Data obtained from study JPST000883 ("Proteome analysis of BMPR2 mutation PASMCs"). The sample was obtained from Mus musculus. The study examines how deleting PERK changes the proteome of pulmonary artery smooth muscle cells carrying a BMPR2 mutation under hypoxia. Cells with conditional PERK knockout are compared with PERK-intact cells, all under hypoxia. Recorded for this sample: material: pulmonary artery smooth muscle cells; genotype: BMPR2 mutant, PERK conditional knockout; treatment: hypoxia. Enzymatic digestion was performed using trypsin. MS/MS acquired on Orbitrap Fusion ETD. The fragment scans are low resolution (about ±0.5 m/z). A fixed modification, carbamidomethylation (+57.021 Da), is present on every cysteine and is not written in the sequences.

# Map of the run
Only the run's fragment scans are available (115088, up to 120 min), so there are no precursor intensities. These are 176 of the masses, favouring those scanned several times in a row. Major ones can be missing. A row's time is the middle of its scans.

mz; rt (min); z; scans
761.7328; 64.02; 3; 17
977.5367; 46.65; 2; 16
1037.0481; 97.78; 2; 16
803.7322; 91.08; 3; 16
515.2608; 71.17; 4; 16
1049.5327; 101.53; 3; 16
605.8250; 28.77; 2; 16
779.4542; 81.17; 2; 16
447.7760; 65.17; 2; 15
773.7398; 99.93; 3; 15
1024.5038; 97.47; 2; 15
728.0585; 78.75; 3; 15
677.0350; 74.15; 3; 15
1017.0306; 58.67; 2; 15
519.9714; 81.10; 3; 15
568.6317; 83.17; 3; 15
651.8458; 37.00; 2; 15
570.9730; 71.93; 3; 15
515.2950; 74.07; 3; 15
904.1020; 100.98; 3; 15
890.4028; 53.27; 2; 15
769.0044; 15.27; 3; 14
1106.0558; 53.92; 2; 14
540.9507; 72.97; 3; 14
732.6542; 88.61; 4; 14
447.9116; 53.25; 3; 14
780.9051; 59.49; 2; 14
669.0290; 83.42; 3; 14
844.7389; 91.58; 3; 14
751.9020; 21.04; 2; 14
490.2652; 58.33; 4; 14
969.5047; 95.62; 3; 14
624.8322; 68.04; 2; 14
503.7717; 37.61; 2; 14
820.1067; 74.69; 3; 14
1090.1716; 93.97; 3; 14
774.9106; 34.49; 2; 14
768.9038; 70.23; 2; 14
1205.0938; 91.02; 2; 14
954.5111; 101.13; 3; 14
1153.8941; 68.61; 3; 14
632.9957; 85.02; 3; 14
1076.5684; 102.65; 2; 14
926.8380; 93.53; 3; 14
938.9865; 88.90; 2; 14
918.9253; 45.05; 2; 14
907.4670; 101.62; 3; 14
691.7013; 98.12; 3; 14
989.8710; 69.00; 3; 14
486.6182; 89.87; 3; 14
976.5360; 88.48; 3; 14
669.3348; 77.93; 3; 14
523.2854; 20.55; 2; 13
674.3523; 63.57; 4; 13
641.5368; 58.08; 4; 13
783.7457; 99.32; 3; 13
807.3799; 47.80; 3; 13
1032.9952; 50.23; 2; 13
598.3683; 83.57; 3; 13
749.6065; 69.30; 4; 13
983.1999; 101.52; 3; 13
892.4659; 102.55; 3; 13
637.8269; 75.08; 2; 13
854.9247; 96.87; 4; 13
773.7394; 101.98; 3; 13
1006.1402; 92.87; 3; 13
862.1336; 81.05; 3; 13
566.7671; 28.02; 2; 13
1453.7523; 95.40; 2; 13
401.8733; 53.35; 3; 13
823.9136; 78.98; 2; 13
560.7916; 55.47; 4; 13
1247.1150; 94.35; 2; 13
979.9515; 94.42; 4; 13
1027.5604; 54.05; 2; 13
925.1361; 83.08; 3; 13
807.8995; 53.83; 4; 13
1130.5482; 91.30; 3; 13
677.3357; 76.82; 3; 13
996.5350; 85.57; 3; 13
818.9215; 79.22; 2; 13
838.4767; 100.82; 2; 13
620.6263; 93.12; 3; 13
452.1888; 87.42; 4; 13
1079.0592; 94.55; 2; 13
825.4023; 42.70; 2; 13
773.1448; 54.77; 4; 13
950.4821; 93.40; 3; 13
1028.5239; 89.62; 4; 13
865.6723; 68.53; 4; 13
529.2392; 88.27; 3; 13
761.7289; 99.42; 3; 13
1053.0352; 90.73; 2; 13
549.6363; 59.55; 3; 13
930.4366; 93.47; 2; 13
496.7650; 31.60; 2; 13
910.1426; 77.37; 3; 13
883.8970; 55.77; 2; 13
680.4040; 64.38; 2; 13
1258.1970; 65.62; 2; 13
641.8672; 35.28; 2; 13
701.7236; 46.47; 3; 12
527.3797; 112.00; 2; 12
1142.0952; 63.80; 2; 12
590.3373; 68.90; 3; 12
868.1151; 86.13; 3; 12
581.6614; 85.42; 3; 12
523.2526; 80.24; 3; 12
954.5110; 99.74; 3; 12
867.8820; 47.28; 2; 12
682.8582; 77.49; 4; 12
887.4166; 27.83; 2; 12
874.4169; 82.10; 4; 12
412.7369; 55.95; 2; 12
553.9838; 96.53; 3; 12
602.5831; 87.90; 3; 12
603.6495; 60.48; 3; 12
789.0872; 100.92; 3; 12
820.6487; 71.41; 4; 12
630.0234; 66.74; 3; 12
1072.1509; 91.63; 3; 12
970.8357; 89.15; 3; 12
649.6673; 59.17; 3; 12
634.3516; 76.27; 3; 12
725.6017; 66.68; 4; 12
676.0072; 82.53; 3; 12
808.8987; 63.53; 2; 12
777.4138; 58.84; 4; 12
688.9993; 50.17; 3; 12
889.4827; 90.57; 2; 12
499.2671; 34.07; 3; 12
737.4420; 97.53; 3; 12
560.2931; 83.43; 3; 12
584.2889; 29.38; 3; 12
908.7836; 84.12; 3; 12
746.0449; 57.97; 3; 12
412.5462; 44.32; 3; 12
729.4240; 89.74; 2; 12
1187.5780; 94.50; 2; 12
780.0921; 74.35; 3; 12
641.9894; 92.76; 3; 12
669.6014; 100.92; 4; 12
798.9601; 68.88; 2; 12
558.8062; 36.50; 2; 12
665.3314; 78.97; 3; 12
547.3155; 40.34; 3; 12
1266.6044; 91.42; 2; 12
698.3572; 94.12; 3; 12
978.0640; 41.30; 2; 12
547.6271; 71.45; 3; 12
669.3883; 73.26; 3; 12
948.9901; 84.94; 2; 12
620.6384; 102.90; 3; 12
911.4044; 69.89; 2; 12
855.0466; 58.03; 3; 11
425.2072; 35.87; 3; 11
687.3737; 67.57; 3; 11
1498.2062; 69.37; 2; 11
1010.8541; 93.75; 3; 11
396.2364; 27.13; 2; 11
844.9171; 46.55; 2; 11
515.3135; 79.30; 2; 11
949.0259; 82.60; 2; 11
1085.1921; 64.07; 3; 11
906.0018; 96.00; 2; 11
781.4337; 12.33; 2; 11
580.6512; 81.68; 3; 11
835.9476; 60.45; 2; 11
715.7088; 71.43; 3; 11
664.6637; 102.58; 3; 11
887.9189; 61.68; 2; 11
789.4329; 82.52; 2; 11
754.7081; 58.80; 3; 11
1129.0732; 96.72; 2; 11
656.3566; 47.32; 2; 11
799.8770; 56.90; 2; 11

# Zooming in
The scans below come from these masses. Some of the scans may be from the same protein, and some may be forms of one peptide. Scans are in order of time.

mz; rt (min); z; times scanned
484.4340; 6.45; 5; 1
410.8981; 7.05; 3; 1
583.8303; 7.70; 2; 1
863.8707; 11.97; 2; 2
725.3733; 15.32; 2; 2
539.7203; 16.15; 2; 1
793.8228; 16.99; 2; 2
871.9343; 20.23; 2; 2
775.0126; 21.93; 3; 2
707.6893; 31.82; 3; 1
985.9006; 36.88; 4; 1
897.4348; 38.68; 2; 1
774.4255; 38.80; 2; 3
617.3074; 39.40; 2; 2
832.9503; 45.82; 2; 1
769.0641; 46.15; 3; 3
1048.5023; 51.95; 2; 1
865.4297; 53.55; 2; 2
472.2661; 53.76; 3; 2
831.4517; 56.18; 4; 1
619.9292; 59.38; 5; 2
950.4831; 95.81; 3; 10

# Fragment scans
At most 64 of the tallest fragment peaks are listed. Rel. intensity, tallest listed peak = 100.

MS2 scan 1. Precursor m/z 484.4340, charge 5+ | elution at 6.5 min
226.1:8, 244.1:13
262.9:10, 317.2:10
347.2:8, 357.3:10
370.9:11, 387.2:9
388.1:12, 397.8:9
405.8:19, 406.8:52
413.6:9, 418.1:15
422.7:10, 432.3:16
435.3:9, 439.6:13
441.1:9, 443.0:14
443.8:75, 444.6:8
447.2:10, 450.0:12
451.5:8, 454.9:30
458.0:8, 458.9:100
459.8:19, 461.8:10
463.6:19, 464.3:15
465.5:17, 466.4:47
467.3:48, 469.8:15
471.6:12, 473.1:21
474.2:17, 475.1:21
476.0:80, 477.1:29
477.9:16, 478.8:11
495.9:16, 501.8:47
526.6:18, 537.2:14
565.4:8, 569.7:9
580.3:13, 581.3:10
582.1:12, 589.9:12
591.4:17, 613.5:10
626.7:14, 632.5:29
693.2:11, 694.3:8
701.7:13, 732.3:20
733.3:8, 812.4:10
Ions assigned:
mz,ion
317.2,y3
432.3,y4
732.3,y8
458.9,y10²⁺
591.4,y13²⁺
476.0,y15³⁺
387.2,b5
262.9,b6²⁺
405.8,b10²⁺
501.8,b17³⁺
733.3,y8 M+1
Putative IDs:
#1 GSKGGHGAASPSDKGAHPSGGADDVAK 0.99
Source protein: Cytoskeleton-associated protein 4 (Ckap4, Q8BMK4)

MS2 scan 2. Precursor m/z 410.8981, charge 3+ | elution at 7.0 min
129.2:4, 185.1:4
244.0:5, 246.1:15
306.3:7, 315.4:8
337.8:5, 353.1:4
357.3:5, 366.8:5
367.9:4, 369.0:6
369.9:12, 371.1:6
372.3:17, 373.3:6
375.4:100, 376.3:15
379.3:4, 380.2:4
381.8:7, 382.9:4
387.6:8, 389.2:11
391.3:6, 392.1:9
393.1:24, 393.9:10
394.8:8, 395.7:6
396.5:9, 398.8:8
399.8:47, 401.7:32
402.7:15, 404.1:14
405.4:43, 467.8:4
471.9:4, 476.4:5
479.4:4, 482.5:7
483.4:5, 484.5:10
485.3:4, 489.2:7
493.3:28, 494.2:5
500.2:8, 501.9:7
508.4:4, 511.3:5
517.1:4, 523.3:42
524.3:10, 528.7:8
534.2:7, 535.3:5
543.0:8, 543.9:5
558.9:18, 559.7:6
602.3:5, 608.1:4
Ions assigned:
mz,ion
246.1,y2
375.4,y3
489.2,y4
602.3,y5
372.3,b3
500.2,b4
315.4,b5²⁺
493.3,b8²⁺
484.5,b8-H2O²⁺
373.3,b3 M+1
376.3,y3 M+1
Putative IDs:
#1 RSQKEINEVK 0.99
Source protein: Cytoskeleton-associated protein 4 (Ckap4, Q8BMK4)

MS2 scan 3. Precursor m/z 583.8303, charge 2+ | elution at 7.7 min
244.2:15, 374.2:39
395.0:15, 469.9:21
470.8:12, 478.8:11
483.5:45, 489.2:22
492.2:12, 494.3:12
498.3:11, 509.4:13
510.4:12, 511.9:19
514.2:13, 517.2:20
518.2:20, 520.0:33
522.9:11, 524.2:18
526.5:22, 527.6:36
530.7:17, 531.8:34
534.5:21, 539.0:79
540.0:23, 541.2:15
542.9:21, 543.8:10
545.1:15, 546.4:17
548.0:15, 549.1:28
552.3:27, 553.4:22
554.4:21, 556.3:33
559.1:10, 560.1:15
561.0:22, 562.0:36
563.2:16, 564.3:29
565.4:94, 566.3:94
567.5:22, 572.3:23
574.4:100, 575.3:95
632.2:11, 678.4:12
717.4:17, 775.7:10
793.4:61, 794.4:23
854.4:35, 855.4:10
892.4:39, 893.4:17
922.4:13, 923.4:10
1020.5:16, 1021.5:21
Ions assigned:
mz,ion
374.2,y3
489.2,y4
717.4,y6
854.4,y7
527.6,y9²⁺
678.4,b6
793.4,b7
892.4,b8
1020.5,b9
574.4,parent-H2O²⁺
794.4,b7 M+1
855.4,y7 M+1
893.4,b8 M+1
Putative IDs:
#1 IAQHVEDVKK 0.99
Source protein: Syntaxin-2 (Stx2, Q00262)

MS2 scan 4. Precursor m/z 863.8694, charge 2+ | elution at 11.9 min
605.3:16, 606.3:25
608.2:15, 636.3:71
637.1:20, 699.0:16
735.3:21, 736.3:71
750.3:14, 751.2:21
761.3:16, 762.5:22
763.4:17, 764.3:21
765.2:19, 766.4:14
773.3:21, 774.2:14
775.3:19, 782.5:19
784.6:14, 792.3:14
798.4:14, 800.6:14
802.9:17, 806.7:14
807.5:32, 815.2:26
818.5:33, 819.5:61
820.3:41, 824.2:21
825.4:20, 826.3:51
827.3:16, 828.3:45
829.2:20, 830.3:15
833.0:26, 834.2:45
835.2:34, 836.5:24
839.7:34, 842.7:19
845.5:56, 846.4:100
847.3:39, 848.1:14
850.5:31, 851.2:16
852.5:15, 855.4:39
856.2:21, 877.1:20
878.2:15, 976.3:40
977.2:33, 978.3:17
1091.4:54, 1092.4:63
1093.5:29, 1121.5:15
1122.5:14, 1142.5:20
Ions assigned:
mz,ion
636.3,y5
751.2,y6
850.5,y7
1121.5,y10
606.3,b4
764.3,b6
976.3,b8
1091.4,b9
637.1,y5 M+1
Putative IDs:
#1 CRCEGTIVDCSNQK 0.90
Source protein: Slit homolog 3 protein (Slit3, Q9WVB4)

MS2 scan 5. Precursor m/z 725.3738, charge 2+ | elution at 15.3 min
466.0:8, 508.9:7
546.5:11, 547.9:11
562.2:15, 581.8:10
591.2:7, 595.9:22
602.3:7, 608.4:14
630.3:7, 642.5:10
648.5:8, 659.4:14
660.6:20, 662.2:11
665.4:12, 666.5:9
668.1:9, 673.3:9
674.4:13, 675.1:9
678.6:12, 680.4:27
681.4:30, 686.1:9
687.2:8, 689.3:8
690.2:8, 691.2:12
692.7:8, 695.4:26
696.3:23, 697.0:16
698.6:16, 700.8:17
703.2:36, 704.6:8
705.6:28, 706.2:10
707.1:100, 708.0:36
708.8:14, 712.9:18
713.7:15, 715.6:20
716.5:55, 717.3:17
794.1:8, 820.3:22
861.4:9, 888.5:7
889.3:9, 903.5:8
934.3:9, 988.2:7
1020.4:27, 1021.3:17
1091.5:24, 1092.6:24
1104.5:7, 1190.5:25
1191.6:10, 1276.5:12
Ions assigned:
mz,ion
562.2,y5
691.2,y6
820.3,y7
1020.4,y9
1091.5,y10
1190.5,y11
595.9,y11²⁺
630.3,b6
888.5,b8
602.3,a6
716.5,parent-H2O²⁺
1021.3,y9 M+1
1191.6,y11 M+1
Putative IDs:
#1 MKVASLEESKGDR 0.99
Source protein: Cytoskeleton-associated protein 4 (Ckap4, Q8BMK4)

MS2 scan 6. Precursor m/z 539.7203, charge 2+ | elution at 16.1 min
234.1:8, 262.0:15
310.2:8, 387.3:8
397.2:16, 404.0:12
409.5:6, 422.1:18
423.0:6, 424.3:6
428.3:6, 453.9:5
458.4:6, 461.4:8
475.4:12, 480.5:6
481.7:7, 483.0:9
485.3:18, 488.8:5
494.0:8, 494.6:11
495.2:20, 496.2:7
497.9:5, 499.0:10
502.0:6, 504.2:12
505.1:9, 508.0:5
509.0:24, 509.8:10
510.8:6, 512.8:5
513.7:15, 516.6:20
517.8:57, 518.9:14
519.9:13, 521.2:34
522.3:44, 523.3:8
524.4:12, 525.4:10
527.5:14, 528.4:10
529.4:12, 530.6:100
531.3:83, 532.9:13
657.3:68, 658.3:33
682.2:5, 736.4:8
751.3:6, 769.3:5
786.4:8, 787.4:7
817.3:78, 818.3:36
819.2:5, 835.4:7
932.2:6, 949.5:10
Ions assigned:
mz,ion
310.2,y2
397.2,y3
657.3,y5
817.3,y6
262.0,b2
422.1,b3
682.2,b5
769.3,b6
932.2,b7
404.0,b3-H2O
751.3,b6-H2O
234.1,a2
530.6,parent-H2O²⁺
423.0,b3 M+1
658.3,y5 M+1
818.3,y6 M+1
Putative IDs:
#1 CTCPYSYK 0.99
Source protein: Slit homolog 3 protein (Slit3, Q9WVB4)

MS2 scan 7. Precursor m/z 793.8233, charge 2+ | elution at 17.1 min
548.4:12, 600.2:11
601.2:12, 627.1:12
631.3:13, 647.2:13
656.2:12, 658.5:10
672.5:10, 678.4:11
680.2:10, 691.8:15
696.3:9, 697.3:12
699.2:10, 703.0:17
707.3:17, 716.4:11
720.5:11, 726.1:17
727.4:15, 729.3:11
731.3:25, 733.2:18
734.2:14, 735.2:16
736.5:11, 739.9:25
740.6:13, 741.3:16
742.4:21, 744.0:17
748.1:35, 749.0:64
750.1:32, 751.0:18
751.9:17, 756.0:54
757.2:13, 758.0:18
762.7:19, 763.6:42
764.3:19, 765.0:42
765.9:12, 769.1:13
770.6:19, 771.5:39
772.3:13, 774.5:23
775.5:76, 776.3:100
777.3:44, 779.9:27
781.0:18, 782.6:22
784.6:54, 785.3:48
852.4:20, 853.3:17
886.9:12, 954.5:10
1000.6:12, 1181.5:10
Ions assigned:
mz,ion
656.2,y5
771.5,y6
1000.6,y9
1181.5,b11
741.3,b7-H2O
784.6,parent-H2O²⁺
Putative IDs:
#1 HGTCMATGDSYVCK 0.90
Source protein: Slit homolog 3 protein (Slit3, Q9WVB4)

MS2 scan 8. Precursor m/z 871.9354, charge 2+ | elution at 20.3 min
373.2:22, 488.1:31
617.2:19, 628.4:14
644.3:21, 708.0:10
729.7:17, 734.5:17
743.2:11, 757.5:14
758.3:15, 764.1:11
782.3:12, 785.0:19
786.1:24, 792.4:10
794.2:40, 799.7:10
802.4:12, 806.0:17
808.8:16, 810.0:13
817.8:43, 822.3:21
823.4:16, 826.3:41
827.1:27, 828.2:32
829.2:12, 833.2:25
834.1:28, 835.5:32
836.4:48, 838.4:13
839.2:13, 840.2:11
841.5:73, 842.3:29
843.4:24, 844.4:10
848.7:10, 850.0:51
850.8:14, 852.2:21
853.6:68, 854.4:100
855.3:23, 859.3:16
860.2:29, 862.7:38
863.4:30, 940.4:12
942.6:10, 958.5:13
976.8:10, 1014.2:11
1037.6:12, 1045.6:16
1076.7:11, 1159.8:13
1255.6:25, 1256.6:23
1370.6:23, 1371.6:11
Ions assigned:
mz,ion
1255.6,y11
628.4,y11²⁺
1370.6,y12
373.2,b3
488.1,b4
617.2,b5
862.7,parent-H2O²⁺
1256.6,y11 M+1
1371.6,y12 M+1
Putative IDs:
#1 TRDDEPTCGRPLGIR 0.90
Source protein: Adipocyte plasma membrane-associated protein (Apmap, Q9D7N9)

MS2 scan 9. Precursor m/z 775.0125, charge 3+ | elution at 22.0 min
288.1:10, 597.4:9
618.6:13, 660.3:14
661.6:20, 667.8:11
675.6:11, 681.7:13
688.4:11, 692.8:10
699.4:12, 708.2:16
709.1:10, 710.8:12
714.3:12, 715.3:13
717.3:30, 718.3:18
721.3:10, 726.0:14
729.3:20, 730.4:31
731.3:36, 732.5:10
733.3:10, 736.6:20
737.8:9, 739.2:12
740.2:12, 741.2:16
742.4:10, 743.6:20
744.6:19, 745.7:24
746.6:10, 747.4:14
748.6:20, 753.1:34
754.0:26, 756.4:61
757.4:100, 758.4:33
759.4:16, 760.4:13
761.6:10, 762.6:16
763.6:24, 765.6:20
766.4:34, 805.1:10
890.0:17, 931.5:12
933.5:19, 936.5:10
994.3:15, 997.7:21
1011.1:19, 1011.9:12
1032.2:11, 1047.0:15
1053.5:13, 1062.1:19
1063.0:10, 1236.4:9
Ions assigned:
mz,ion
288.1,y2
688.4,y12²⁺
890.0,y15²⁺
933.5,y16²⁺
997.7,y17²⁺
1062.1,y18²⁺
739.2,b13²⁺
730.4,b13-H2O²⁺
Putative IDs:
#1 SIEQSCDQDENGNRTSVDLR 0.90
Source protein: Syntaxin-2 (Stx2, Q00262)

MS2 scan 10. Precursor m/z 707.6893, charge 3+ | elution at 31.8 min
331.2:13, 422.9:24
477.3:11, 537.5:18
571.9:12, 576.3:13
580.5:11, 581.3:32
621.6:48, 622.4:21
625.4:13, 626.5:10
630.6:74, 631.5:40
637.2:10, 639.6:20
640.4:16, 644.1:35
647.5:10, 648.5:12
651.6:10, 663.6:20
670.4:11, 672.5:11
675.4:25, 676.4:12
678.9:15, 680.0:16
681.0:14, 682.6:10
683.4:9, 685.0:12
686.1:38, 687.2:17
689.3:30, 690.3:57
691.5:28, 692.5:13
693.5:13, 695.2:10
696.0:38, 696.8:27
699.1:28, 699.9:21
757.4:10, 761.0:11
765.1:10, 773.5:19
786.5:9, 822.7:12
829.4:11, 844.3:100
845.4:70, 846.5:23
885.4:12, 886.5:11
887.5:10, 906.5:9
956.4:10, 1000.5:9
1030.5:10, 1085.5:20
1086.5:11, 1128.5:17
Ions assigned:
mz,ion
576.3,y5
844.3,y8
422.9,y8²⁺
1000.5,y9
1128.5,y10
621.6,y11²⁺
639.6,b12²⁺
773.5,b15²⁺
630.6,b12-H2O²⁺
Putative IDs:
#1 GNNFSSVSSLQRGNPSRASR 0.90
Source protein: E3 ubiquitin-protein ligase NEURL1 (Neurl1, Q923S6)

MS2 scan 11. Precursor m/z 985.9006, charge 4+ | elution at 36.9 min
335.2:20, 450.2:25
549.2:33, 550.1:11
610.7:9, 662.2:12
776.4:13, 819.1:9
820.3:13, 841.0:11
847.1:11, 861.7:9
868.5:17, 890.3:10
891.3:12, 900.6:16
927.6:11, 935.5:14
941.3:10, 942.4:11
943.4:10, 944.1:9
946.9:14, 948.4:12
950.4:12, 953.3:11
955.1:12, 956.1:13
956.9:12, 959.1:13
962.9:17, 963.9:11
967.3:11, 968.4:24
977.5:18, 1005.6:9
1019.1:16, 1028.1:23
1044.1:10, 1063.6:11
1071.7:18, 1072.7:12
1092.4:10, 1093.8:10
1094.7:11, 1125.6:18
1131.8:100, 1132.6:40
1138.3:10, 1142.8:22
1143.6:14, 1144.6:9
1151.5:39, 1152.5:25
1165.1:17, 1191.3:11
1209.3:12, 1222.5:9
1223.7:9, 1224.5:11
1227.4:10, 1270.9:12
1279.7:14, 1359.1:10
Ions assigned:
mz,ion
335.2,y2
450.2,y3
549.2,y4
662.2,y5
776.4,y6
890.3,y7
977.5,y8
1224.5,y10
900.6,y15²⁺
944.1,y16²⁺
1044.1,y18²⁺
1227.4,b11
1028.1,b19²⁺
1071.7,b20²⁺
1151.5,b21²⁺
1359.1,b25²⁺
1019.1,b19-H2O²⁺
550.1,y4 M+1
Putative IDs:
#1 EYVCPGPHSEAPACNANSLSCPSACSCSNNIVDCR 0.90
Source protein: Slit homolog 3 protein (Slit3, Q9WVB4)

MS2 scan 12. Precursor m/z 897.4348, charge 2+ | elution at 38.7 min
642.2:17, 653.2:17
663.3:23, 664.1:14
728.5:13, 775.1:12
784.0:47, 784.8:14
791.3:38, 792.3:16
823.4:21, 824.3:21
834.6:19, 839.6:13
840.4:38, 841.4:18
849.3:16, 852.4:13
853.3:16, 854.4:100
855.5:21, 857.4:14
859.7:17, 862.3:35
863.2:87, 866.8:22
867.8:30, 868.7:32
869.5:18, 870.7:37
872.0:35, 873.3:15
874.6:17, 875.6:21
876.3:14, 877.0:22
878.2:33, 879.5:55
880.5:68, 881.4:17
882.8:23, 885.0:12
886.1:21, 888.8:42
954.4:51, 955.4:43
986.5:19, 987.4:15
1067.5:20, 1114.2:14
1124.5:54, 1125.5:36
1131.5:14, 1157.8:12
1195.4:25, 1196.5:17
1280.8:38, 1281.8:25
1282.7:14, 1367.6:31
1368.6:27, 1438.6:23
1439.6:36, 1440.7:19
Ions assigned:
mz,ion
663.3,y5
791.3,y6
954.4,y7
1067.5,y8
1124.5,y9
1195.4,y10
1367.6,y12
1438.6,y13
784.0,y14²⁺
840.4,b9
1131.5,b11
653.2,b7-NH3
823.4,b9-NH3
792.3,y6 M+1
841.4,b9 M+1
1125.5,y9 M+1
1196.5,y10 M+1
1368.6,y12 M+1
Putative IDs:
#1 NLQAGDAGLYQCQSLR 0.99
Source protein: Triggering receptor expressed on myeloid cells 2 (Trem2, Q99NH8)

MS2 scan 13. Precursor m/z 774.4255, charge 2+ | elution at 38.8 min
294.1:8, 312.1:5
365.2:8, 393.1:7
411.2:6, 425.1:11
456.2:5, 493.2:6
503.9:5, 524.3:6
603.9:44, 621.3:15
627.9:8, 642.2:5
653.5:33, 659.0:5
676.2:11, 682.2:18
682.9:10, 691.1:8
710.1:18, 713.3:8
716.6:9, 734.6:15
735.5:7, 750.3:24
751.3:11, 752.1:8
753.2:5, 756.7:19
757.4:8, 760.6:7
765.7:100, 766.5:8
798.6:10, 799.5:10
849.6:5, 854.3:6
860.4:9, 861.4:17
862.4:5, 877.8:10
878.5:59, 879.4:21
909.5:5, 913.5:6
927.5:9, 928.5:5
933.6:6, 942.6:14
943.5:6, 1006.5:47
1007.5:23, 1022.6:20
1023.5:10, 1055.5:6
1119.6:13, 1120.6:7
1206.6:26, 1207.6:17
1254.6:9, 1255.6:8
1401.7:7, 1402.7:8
Ions assigned:
mz,ion
294.1,y2
365.2,y3
493.2,y4
621.3,y5
750.3,y6
878.5,y7
1006.5,y8
503.9,y8²⁺
1119.6,y9
1206.6,y10
603.9,y10²⁺
653.5,y11²⁺
710.1,y12²⁺
798.6,b7
927.5,b8
1055.5,b9
1254.6,b11
627.9,b11²⁺
1401.7,b12
860.4,y7-H2O
861.4,y7-NH3
411.2,b4-H2O
524.3,b5-H2O
909.5,b8-H2O
765.7,parent-H2O²⁺
751.3,y6 M+1
862.4,y7-NH3 M+1
879.4,y7 M+1
928.5,b8 M+1
1007.5,y8 M+1
1120.6,y9 M+1
1207.6,y10 M+1
1255.6,b11 M+1
Putative IDs:
#1 ELVSLKQEQQAFK 0.99
Source protein: Cytoskeleton-associated protein 4 (Ckap4, Q8BMK4)

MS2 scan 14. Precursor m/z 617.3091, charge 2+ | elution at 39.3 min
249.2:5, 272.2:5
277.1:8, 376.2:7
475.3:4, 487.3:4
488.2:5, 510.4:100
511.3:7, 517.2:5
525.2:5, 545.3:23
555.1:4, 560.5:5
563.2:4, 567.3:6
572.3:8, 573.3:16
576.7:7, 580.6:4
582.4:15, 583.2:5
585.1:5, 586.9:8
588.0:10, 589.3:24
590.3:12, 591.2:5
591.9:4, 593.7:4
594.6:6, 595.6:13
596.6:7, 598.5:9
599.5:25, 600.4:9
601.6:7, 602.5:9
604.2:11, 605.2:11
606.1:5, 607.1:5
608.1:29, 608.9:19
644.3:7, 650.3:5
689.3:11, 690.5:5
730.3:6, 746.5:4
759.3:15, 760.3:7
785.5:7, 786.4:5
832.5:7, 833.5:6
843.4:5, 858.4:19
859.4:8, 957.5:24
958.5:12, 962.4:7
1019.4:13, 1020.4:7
Ions assigned:
mz,ion
277.1,y3
376.2,y4
475.3,y5
958.5,y10
573.3,b5
759.3,b7
858.4,b8
957.5,b9
572.3,y6-H2O
545.3,a5
760.3,b7 M+1
Putative IDs:
#1 QFVTPADVVSGN 0.98
Source protein: Plastin-3 (Pls3, Q99K51) (or a close relative)

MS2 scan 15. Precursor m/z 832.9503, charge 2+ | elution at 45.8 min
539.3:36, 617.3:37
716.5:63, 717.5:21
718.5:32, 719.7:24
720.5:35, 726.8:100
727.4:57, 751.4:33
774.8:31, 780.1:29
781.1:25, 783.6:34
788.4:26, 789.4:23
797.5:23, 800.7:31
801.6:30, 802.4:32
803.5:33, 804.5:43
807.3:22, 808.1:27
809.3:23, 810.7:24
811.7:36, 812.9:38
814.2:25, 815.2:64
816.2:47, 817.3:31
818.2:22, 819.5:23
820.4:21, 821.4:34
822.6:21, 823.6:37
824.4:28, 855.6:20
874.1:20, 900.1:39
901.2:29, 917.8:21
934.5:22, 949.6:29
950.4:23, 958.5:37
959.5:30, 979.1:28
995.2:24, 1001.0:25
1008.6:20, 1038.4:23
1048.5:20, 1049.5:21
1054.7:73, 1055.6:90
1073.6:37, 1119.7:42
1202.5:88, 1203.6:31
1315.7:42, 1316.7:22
Ions assigned:
mz,ion
617.3,y5
716.5,y6
958.5,y8
1073.6,y9
1202.5,y10
1315.7,y11
726.8,y12²⁺
783.6,y13²⁺
821.4,b7
1048.5,b9
717.5,y6 M+1
1203.6,y10 M+1
1316.7,y11 M+1
Putative IDs:
#1 VLHLEDNQVSIIER 0.99
Source protein: Slit homolog 3 protein (Slit3, Q9WVB4)

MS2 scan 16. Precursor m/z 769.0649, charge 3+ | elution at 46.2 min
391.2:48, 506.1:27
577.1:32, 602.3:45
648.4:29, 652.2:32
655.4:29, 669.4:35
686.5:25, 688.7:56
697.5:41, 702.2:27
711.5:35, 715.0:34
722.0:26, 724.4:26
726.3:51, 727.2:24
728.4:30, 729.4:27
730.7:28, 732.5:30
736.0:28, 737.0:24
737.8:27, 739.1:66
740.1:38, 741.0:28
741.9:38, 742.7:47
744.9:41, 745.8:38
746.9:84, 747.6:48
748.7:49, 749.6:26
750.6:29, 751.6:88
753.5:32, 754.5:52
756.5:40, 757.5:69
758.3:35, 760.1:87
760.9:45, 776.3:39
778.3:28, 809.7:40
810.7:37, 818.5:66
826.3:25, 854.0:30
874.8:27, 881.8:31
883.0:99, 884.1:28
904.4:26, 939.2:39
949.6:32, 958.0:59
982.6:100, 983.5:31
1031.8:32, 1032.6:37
Ions assigned:
mz,ion
391.2,y3
506.1,y4
577.1,y5
648.4,y6
776.3,y7
904.4,y8
754.5,y13²⁺
818.5,y14²⁺
939.2,y16²⁺
982.6,y17²⁺
655.4,y17³⁺
958.0,b17²⁺
Putative IDs:
#1 ELVSLKQEQQAFKQAADSER 0.99
Source protein: Cytoskeleton-associated protein 4 (Ckap4, Q8BMK4)

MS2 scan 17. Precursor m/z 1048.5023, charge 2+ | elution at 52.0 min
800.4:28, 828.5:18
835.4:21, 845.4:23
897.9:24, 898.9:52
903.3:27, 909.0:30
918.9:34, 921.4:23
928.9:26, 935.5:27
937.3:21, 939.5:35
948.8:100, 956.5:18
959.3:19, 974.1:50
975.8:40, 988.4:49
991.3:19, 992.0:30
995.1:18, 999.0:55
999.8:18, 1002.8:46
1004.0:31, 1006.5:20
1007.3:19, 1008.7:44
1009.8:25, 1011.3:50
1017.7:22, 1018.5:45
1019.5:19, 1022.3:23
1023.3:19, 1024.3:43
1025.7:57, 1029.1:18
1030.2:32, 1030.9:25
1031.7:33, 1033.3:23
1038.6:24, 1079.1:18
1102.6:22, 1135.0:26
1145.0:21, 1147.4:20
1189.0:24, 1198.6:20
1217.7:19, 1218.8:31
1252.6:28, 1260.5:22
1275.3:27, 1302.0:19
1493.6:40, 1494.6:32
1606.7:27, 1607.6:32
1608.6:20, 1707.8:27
Ions assigned:
mz,ion
956.5,y10
1011.3,b10
1252.6,b12
1493.6,b14
1606.7,b15
1707.8,b16
988.4,b20²⁺
800.4,b8-NH3
1494.6,b14 M+1
1607.6,b15 M+1
Putative IDs:
#1 GLDCGQDAGHQLQILTGPGGT via the M+1 peak 0.70
#2 anything else 0.30
Source protein: Triggering receptor expressed on myeloid cells 2 (Trem2, Q99NH8), if the peptide is right

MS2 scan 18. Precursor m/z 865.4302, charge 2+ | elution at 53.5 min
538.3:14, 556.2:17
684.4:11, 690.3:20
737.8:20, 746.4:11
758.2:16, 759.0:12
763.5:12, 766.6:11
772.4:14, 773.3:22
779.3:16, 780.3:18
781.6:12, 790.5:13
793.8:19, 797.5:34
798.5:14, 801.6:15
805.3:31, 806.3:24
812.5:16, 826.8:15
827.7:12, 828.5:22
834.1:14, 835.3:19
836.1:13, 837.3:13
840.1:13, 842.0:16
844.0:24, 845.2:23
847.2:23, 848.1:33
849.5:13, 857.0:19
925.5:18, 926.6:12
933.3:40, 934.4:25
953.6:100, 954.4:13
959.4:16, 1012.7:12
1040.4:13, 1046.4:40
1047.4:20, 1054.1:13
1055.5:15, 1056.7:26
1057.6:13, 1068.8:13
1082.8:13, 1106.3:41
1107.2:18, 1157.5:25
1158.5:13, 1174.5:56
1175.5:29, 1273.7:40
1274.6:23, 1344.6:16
Ions assigned:
mz,ion
690.3,y6
805.3,y7
933.3,y8
1046.4,y9
1174.5,y10
1273.7,y11
1344.6,y12
556.2,b6
684.4,b7
797.5,b8
925.5,b9
1157.5,y10-NH3
538.3,b6-H2O
798.5,b8 M+1
926.6,b9 M+1
934.4,y8 M+1
1047.4,y9 M+1
1158.5,y10-NH3 M+1
1175.5,y10 M+1
1274.6,y11 M+1
Putative IDs:
#1 GSQLAVQLQDWDGNAK 0.99
Source protein: Angiopoietin-related protein 4 (Angptl4, Q9Z1P8)

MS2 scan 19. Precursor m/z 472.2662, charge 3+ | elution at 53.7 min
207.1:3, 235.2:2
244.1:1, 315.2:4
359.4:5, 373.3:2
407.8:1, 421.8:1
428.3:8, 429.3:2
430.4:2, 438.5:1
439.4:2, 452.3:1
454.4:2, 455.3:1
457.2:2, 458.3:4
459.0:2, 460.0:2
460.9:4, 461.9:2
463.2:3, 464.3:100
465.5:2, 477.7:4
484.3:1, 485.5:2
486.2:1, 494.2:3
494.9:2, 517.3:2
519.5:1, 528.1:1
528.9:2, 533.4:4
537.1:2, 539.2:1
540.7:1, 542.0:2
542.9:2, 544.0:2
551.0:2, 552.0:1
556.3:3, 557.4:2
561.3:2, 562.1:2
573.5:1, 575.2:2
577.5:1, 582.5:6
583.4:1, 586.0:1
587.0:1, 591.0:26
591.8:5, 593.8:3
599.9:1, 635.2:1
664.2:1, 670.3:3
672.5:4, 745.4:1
Ions assigned:
mz,ion
315.2,y3
428.3,y4
556.3,y5
670.3,y6
591.0,y10²⁺
672.5,y11²⁺
494.2,b8²⁺
551.0,b9²⁺
207.1,a2
429.3,y4 M+1
Putative IDs:
#1 AYFHLLNQIAPK 0.99
Source protein: Plastin-3 (Pls3, Q99K51) (or a close relative)

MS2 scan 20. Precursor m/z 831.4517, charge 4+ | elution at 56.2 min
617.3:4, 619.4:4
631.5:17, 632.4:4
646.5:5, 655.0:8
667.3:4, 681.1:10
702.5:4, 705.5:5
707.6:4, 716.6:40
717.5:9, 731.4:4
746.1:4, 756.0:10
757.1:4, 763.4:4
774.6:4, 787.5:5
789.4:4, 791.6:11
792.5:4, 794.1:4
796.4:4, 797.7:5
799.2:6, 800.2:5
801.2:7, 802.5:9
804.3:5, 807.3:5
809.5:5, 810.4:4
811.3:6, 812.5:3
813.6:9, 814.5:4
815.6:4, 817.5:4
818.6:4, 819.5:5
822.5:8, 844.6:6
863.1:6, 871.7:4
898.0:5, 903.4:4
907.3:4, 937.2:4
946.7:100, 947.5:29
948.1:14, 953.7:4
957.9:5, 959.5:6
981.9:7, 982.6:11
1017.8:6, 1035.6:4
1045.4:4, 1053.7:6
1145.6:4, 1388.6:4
Ions assigned:
mz,ion
617.3,y6
791.6,y18²⁺
946.7,y22²⁺
631.5,y22³⁺
681.1,b14²⁺
716.6,b15²⁺
655.0,y15²⁺ or y23³⁺
756.0,y17²⁺ or b16-H2O²⁺
Putative IDs:
#1 VKAFLADPSAFAAAAPAAAATTAAPAAAAAPAKAEAK 0.90
Source protein: Large ribosomal subunit protein uL10 (Rplp0, P14869)

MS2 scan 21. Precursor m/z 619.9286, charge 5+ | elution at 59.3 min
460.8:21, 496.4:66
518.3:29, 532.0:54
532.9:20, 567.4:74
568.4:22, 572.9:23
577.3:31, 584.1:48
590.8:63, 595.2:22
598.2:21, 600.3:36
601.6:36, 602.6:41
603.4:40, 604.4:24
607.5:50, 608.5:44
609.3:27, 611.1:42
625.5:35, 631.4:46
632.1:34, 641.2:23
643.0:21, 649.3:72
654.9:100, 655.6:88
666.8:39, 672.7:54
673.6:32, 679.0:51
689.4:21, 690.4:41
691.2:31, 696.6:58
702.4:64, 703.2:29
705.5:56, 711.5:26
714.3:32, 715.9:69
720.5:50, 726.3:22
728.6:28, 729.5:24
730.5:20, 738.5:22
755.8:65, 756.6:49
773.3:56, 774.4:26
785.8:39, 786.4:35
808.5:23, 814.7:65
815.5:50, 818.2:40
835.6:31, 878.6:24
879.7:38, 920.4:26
Ions assigned:
mz,ion
714.3,y7
726.3,y26³⁺
518.3,b5
702.4,b7
773.3,b8
920.4,b9
703.2,b7 M+1
774.4,b8 M+1
Putative IDs:
#1 AFLADPSAFAAAAPAAAATTAAPAAAAAPAKAEAK 0.90
Source protein: Large ribosomal subunit protein uL10 (Rplp0, P14869)

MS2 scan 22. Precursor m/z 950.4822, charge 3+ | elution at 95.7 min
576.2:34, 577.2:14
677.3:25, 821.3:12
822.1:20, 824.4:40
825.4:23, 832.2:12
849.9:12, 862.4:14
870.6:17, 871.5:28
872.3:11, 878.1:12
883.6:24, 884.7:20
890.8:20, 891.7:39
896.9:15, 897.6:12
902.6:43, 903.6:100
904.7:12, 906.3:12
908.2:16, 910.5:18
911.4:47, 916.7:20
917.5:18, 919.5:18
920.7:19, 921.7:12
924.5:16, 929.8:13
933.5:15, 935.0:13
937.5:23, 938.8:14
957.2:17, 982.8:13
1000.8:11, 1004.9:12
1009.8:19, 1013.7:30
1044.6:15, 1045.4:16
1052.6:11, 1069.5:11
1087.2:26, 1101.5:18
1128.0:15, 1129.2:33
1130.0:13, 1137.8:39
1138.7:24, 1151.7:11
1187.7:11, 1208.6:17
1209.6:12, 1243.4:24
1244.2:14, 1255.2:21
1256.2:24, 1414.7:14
Ions assigned:
mz,ion
576.2,y6
677.3,y7
824.4,y8
937.5,y9
1151.7,y11
1208.6,y12
1009.8,y20²⁺
832.2,b7
1414.7,b13
821.3,b15²⁺
849.9,b16²⁺
957.2,b18²⁺
1013.7,b19²⁺
1087.2,b20²⁺
1137.8,b21²⁺
919.5,y9-H2O
871.5,b8-H2O
577.2,y6 M+1
825.4,y8 M+1
872.3,b8-H2O M+1
1209.6,y12 M+1
Putative IDs:
#1 LFENQLSGPESIVNIGDVLFTGTADGR 0.90
Source protein: Adipocyte plasma membrane-associated protein (Apmap, Q9D7N9)

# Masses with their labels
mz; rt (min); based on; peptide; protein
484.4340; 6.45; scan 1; GSKGGHGAASPSDKGAHPSGGADDVAK; Ckap4
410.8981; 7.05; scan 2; RSQKEINEVK; Ckap4
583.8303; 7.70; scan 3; IAQHVEDVKK; Stx2
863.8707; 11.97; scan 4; CRCEGTIVDCSNQK; Slit3
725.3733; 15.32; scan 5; MKVASLEESKGDR; Ckap4
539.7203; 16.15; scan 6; CTCPYSYK; Slit3
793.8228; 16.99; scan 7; HGTCMATGDSYVCK; Slit3
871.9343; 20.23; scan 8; TRDDEPTCGRPLGIR; Apmap
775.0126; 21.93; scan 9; SIEQSCDQDENGNRTSVDLR; Stx2
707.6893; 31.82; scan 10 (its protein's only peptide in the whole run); GNNFSSVSSLQRGNPSRASR; Neurl1 (rests on one peptide)
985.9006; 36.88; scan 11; EYVCPGPHSEAPACNANSLSCPSACSCSNNIVDCR; Slit3
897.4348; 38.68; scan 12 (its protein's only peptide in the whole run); NLQAGDAGLYQCQSLR; Trem2 (rests on one peptide)
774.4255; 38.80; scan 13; ELVSLKQEQQAFK; Ckap4
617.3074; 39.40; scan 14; QFVTPADVVSGN; Pls3 (or a close relative)
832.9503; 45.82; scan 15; VLHLEDNQVSIIER; Slit3
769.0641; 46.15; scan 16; ELVSLKQEQQAFKQAADSER; Ckap4
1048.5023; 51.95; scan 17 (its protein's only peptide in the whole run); GLDCGQDAGHQLQILTGPGGT via the M+1 peak (uncertain); Trem2, if the peptide is right (rests on one peptide)
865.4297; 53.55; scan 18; GSQLAVQLQDWDGNAK; Angptl4
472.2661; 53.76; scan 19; AYFHLLNQIAPK; Pls3 (or a close relative)
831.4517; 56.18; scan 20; VKAFLADPSAFAAAAPAAAATTAAPAAAAAPAKAEAK; Rplp0
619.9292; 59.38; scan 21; AFLADPSAFAAAAPAAAATTAAPAAAAAPAKAEAK; Rplp0
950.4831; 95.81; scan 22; LFENQLSGPESIVNIGDVLFTGTADGR; Apmap

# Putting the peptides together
- Scans 1, 2, 5, 13 and 16: 5 peptides of Cytoskeleton-associated protein 4 (Ckap4, Q8BMK4). These scans cover residues 8-34, 240-262 and 307-326 of its 575 residues.
- Scans 3 and 9: 2 peptides of Syntaxin-2 (Stx2, Q00262). These scans cover residues 47-56 and 95-114 of its 289 residues.
- Scans 4, 6, 7, 11 and 15: 5 peptides of Slit homolog 3 protein (Slit3, Q9WVB4). These scans cover residues 89-102, 260-294, 509-522, 941-948 and 1379-1392 of its 1523 residues.
- Scans 8 and 22: 2 peptides of Adipocyte plasma membrane-associated protein (Apmap, Q9D7N9). These scans cover residues 93-119 and 141-155 of its 415 residues.
- Scans 14 and 19: 2 peptides of Plastin-3 (Pls3, Q99K51). These scans cover residues 301-312 and 351-362 of its 630 residues. Each could also come from a close relative.
- Scans 20 and 21: 2 peptides of Large ribosomal subunit protein uL10 (Rplp0, P14869). These scans cover residues 265-301 of its 317 residues.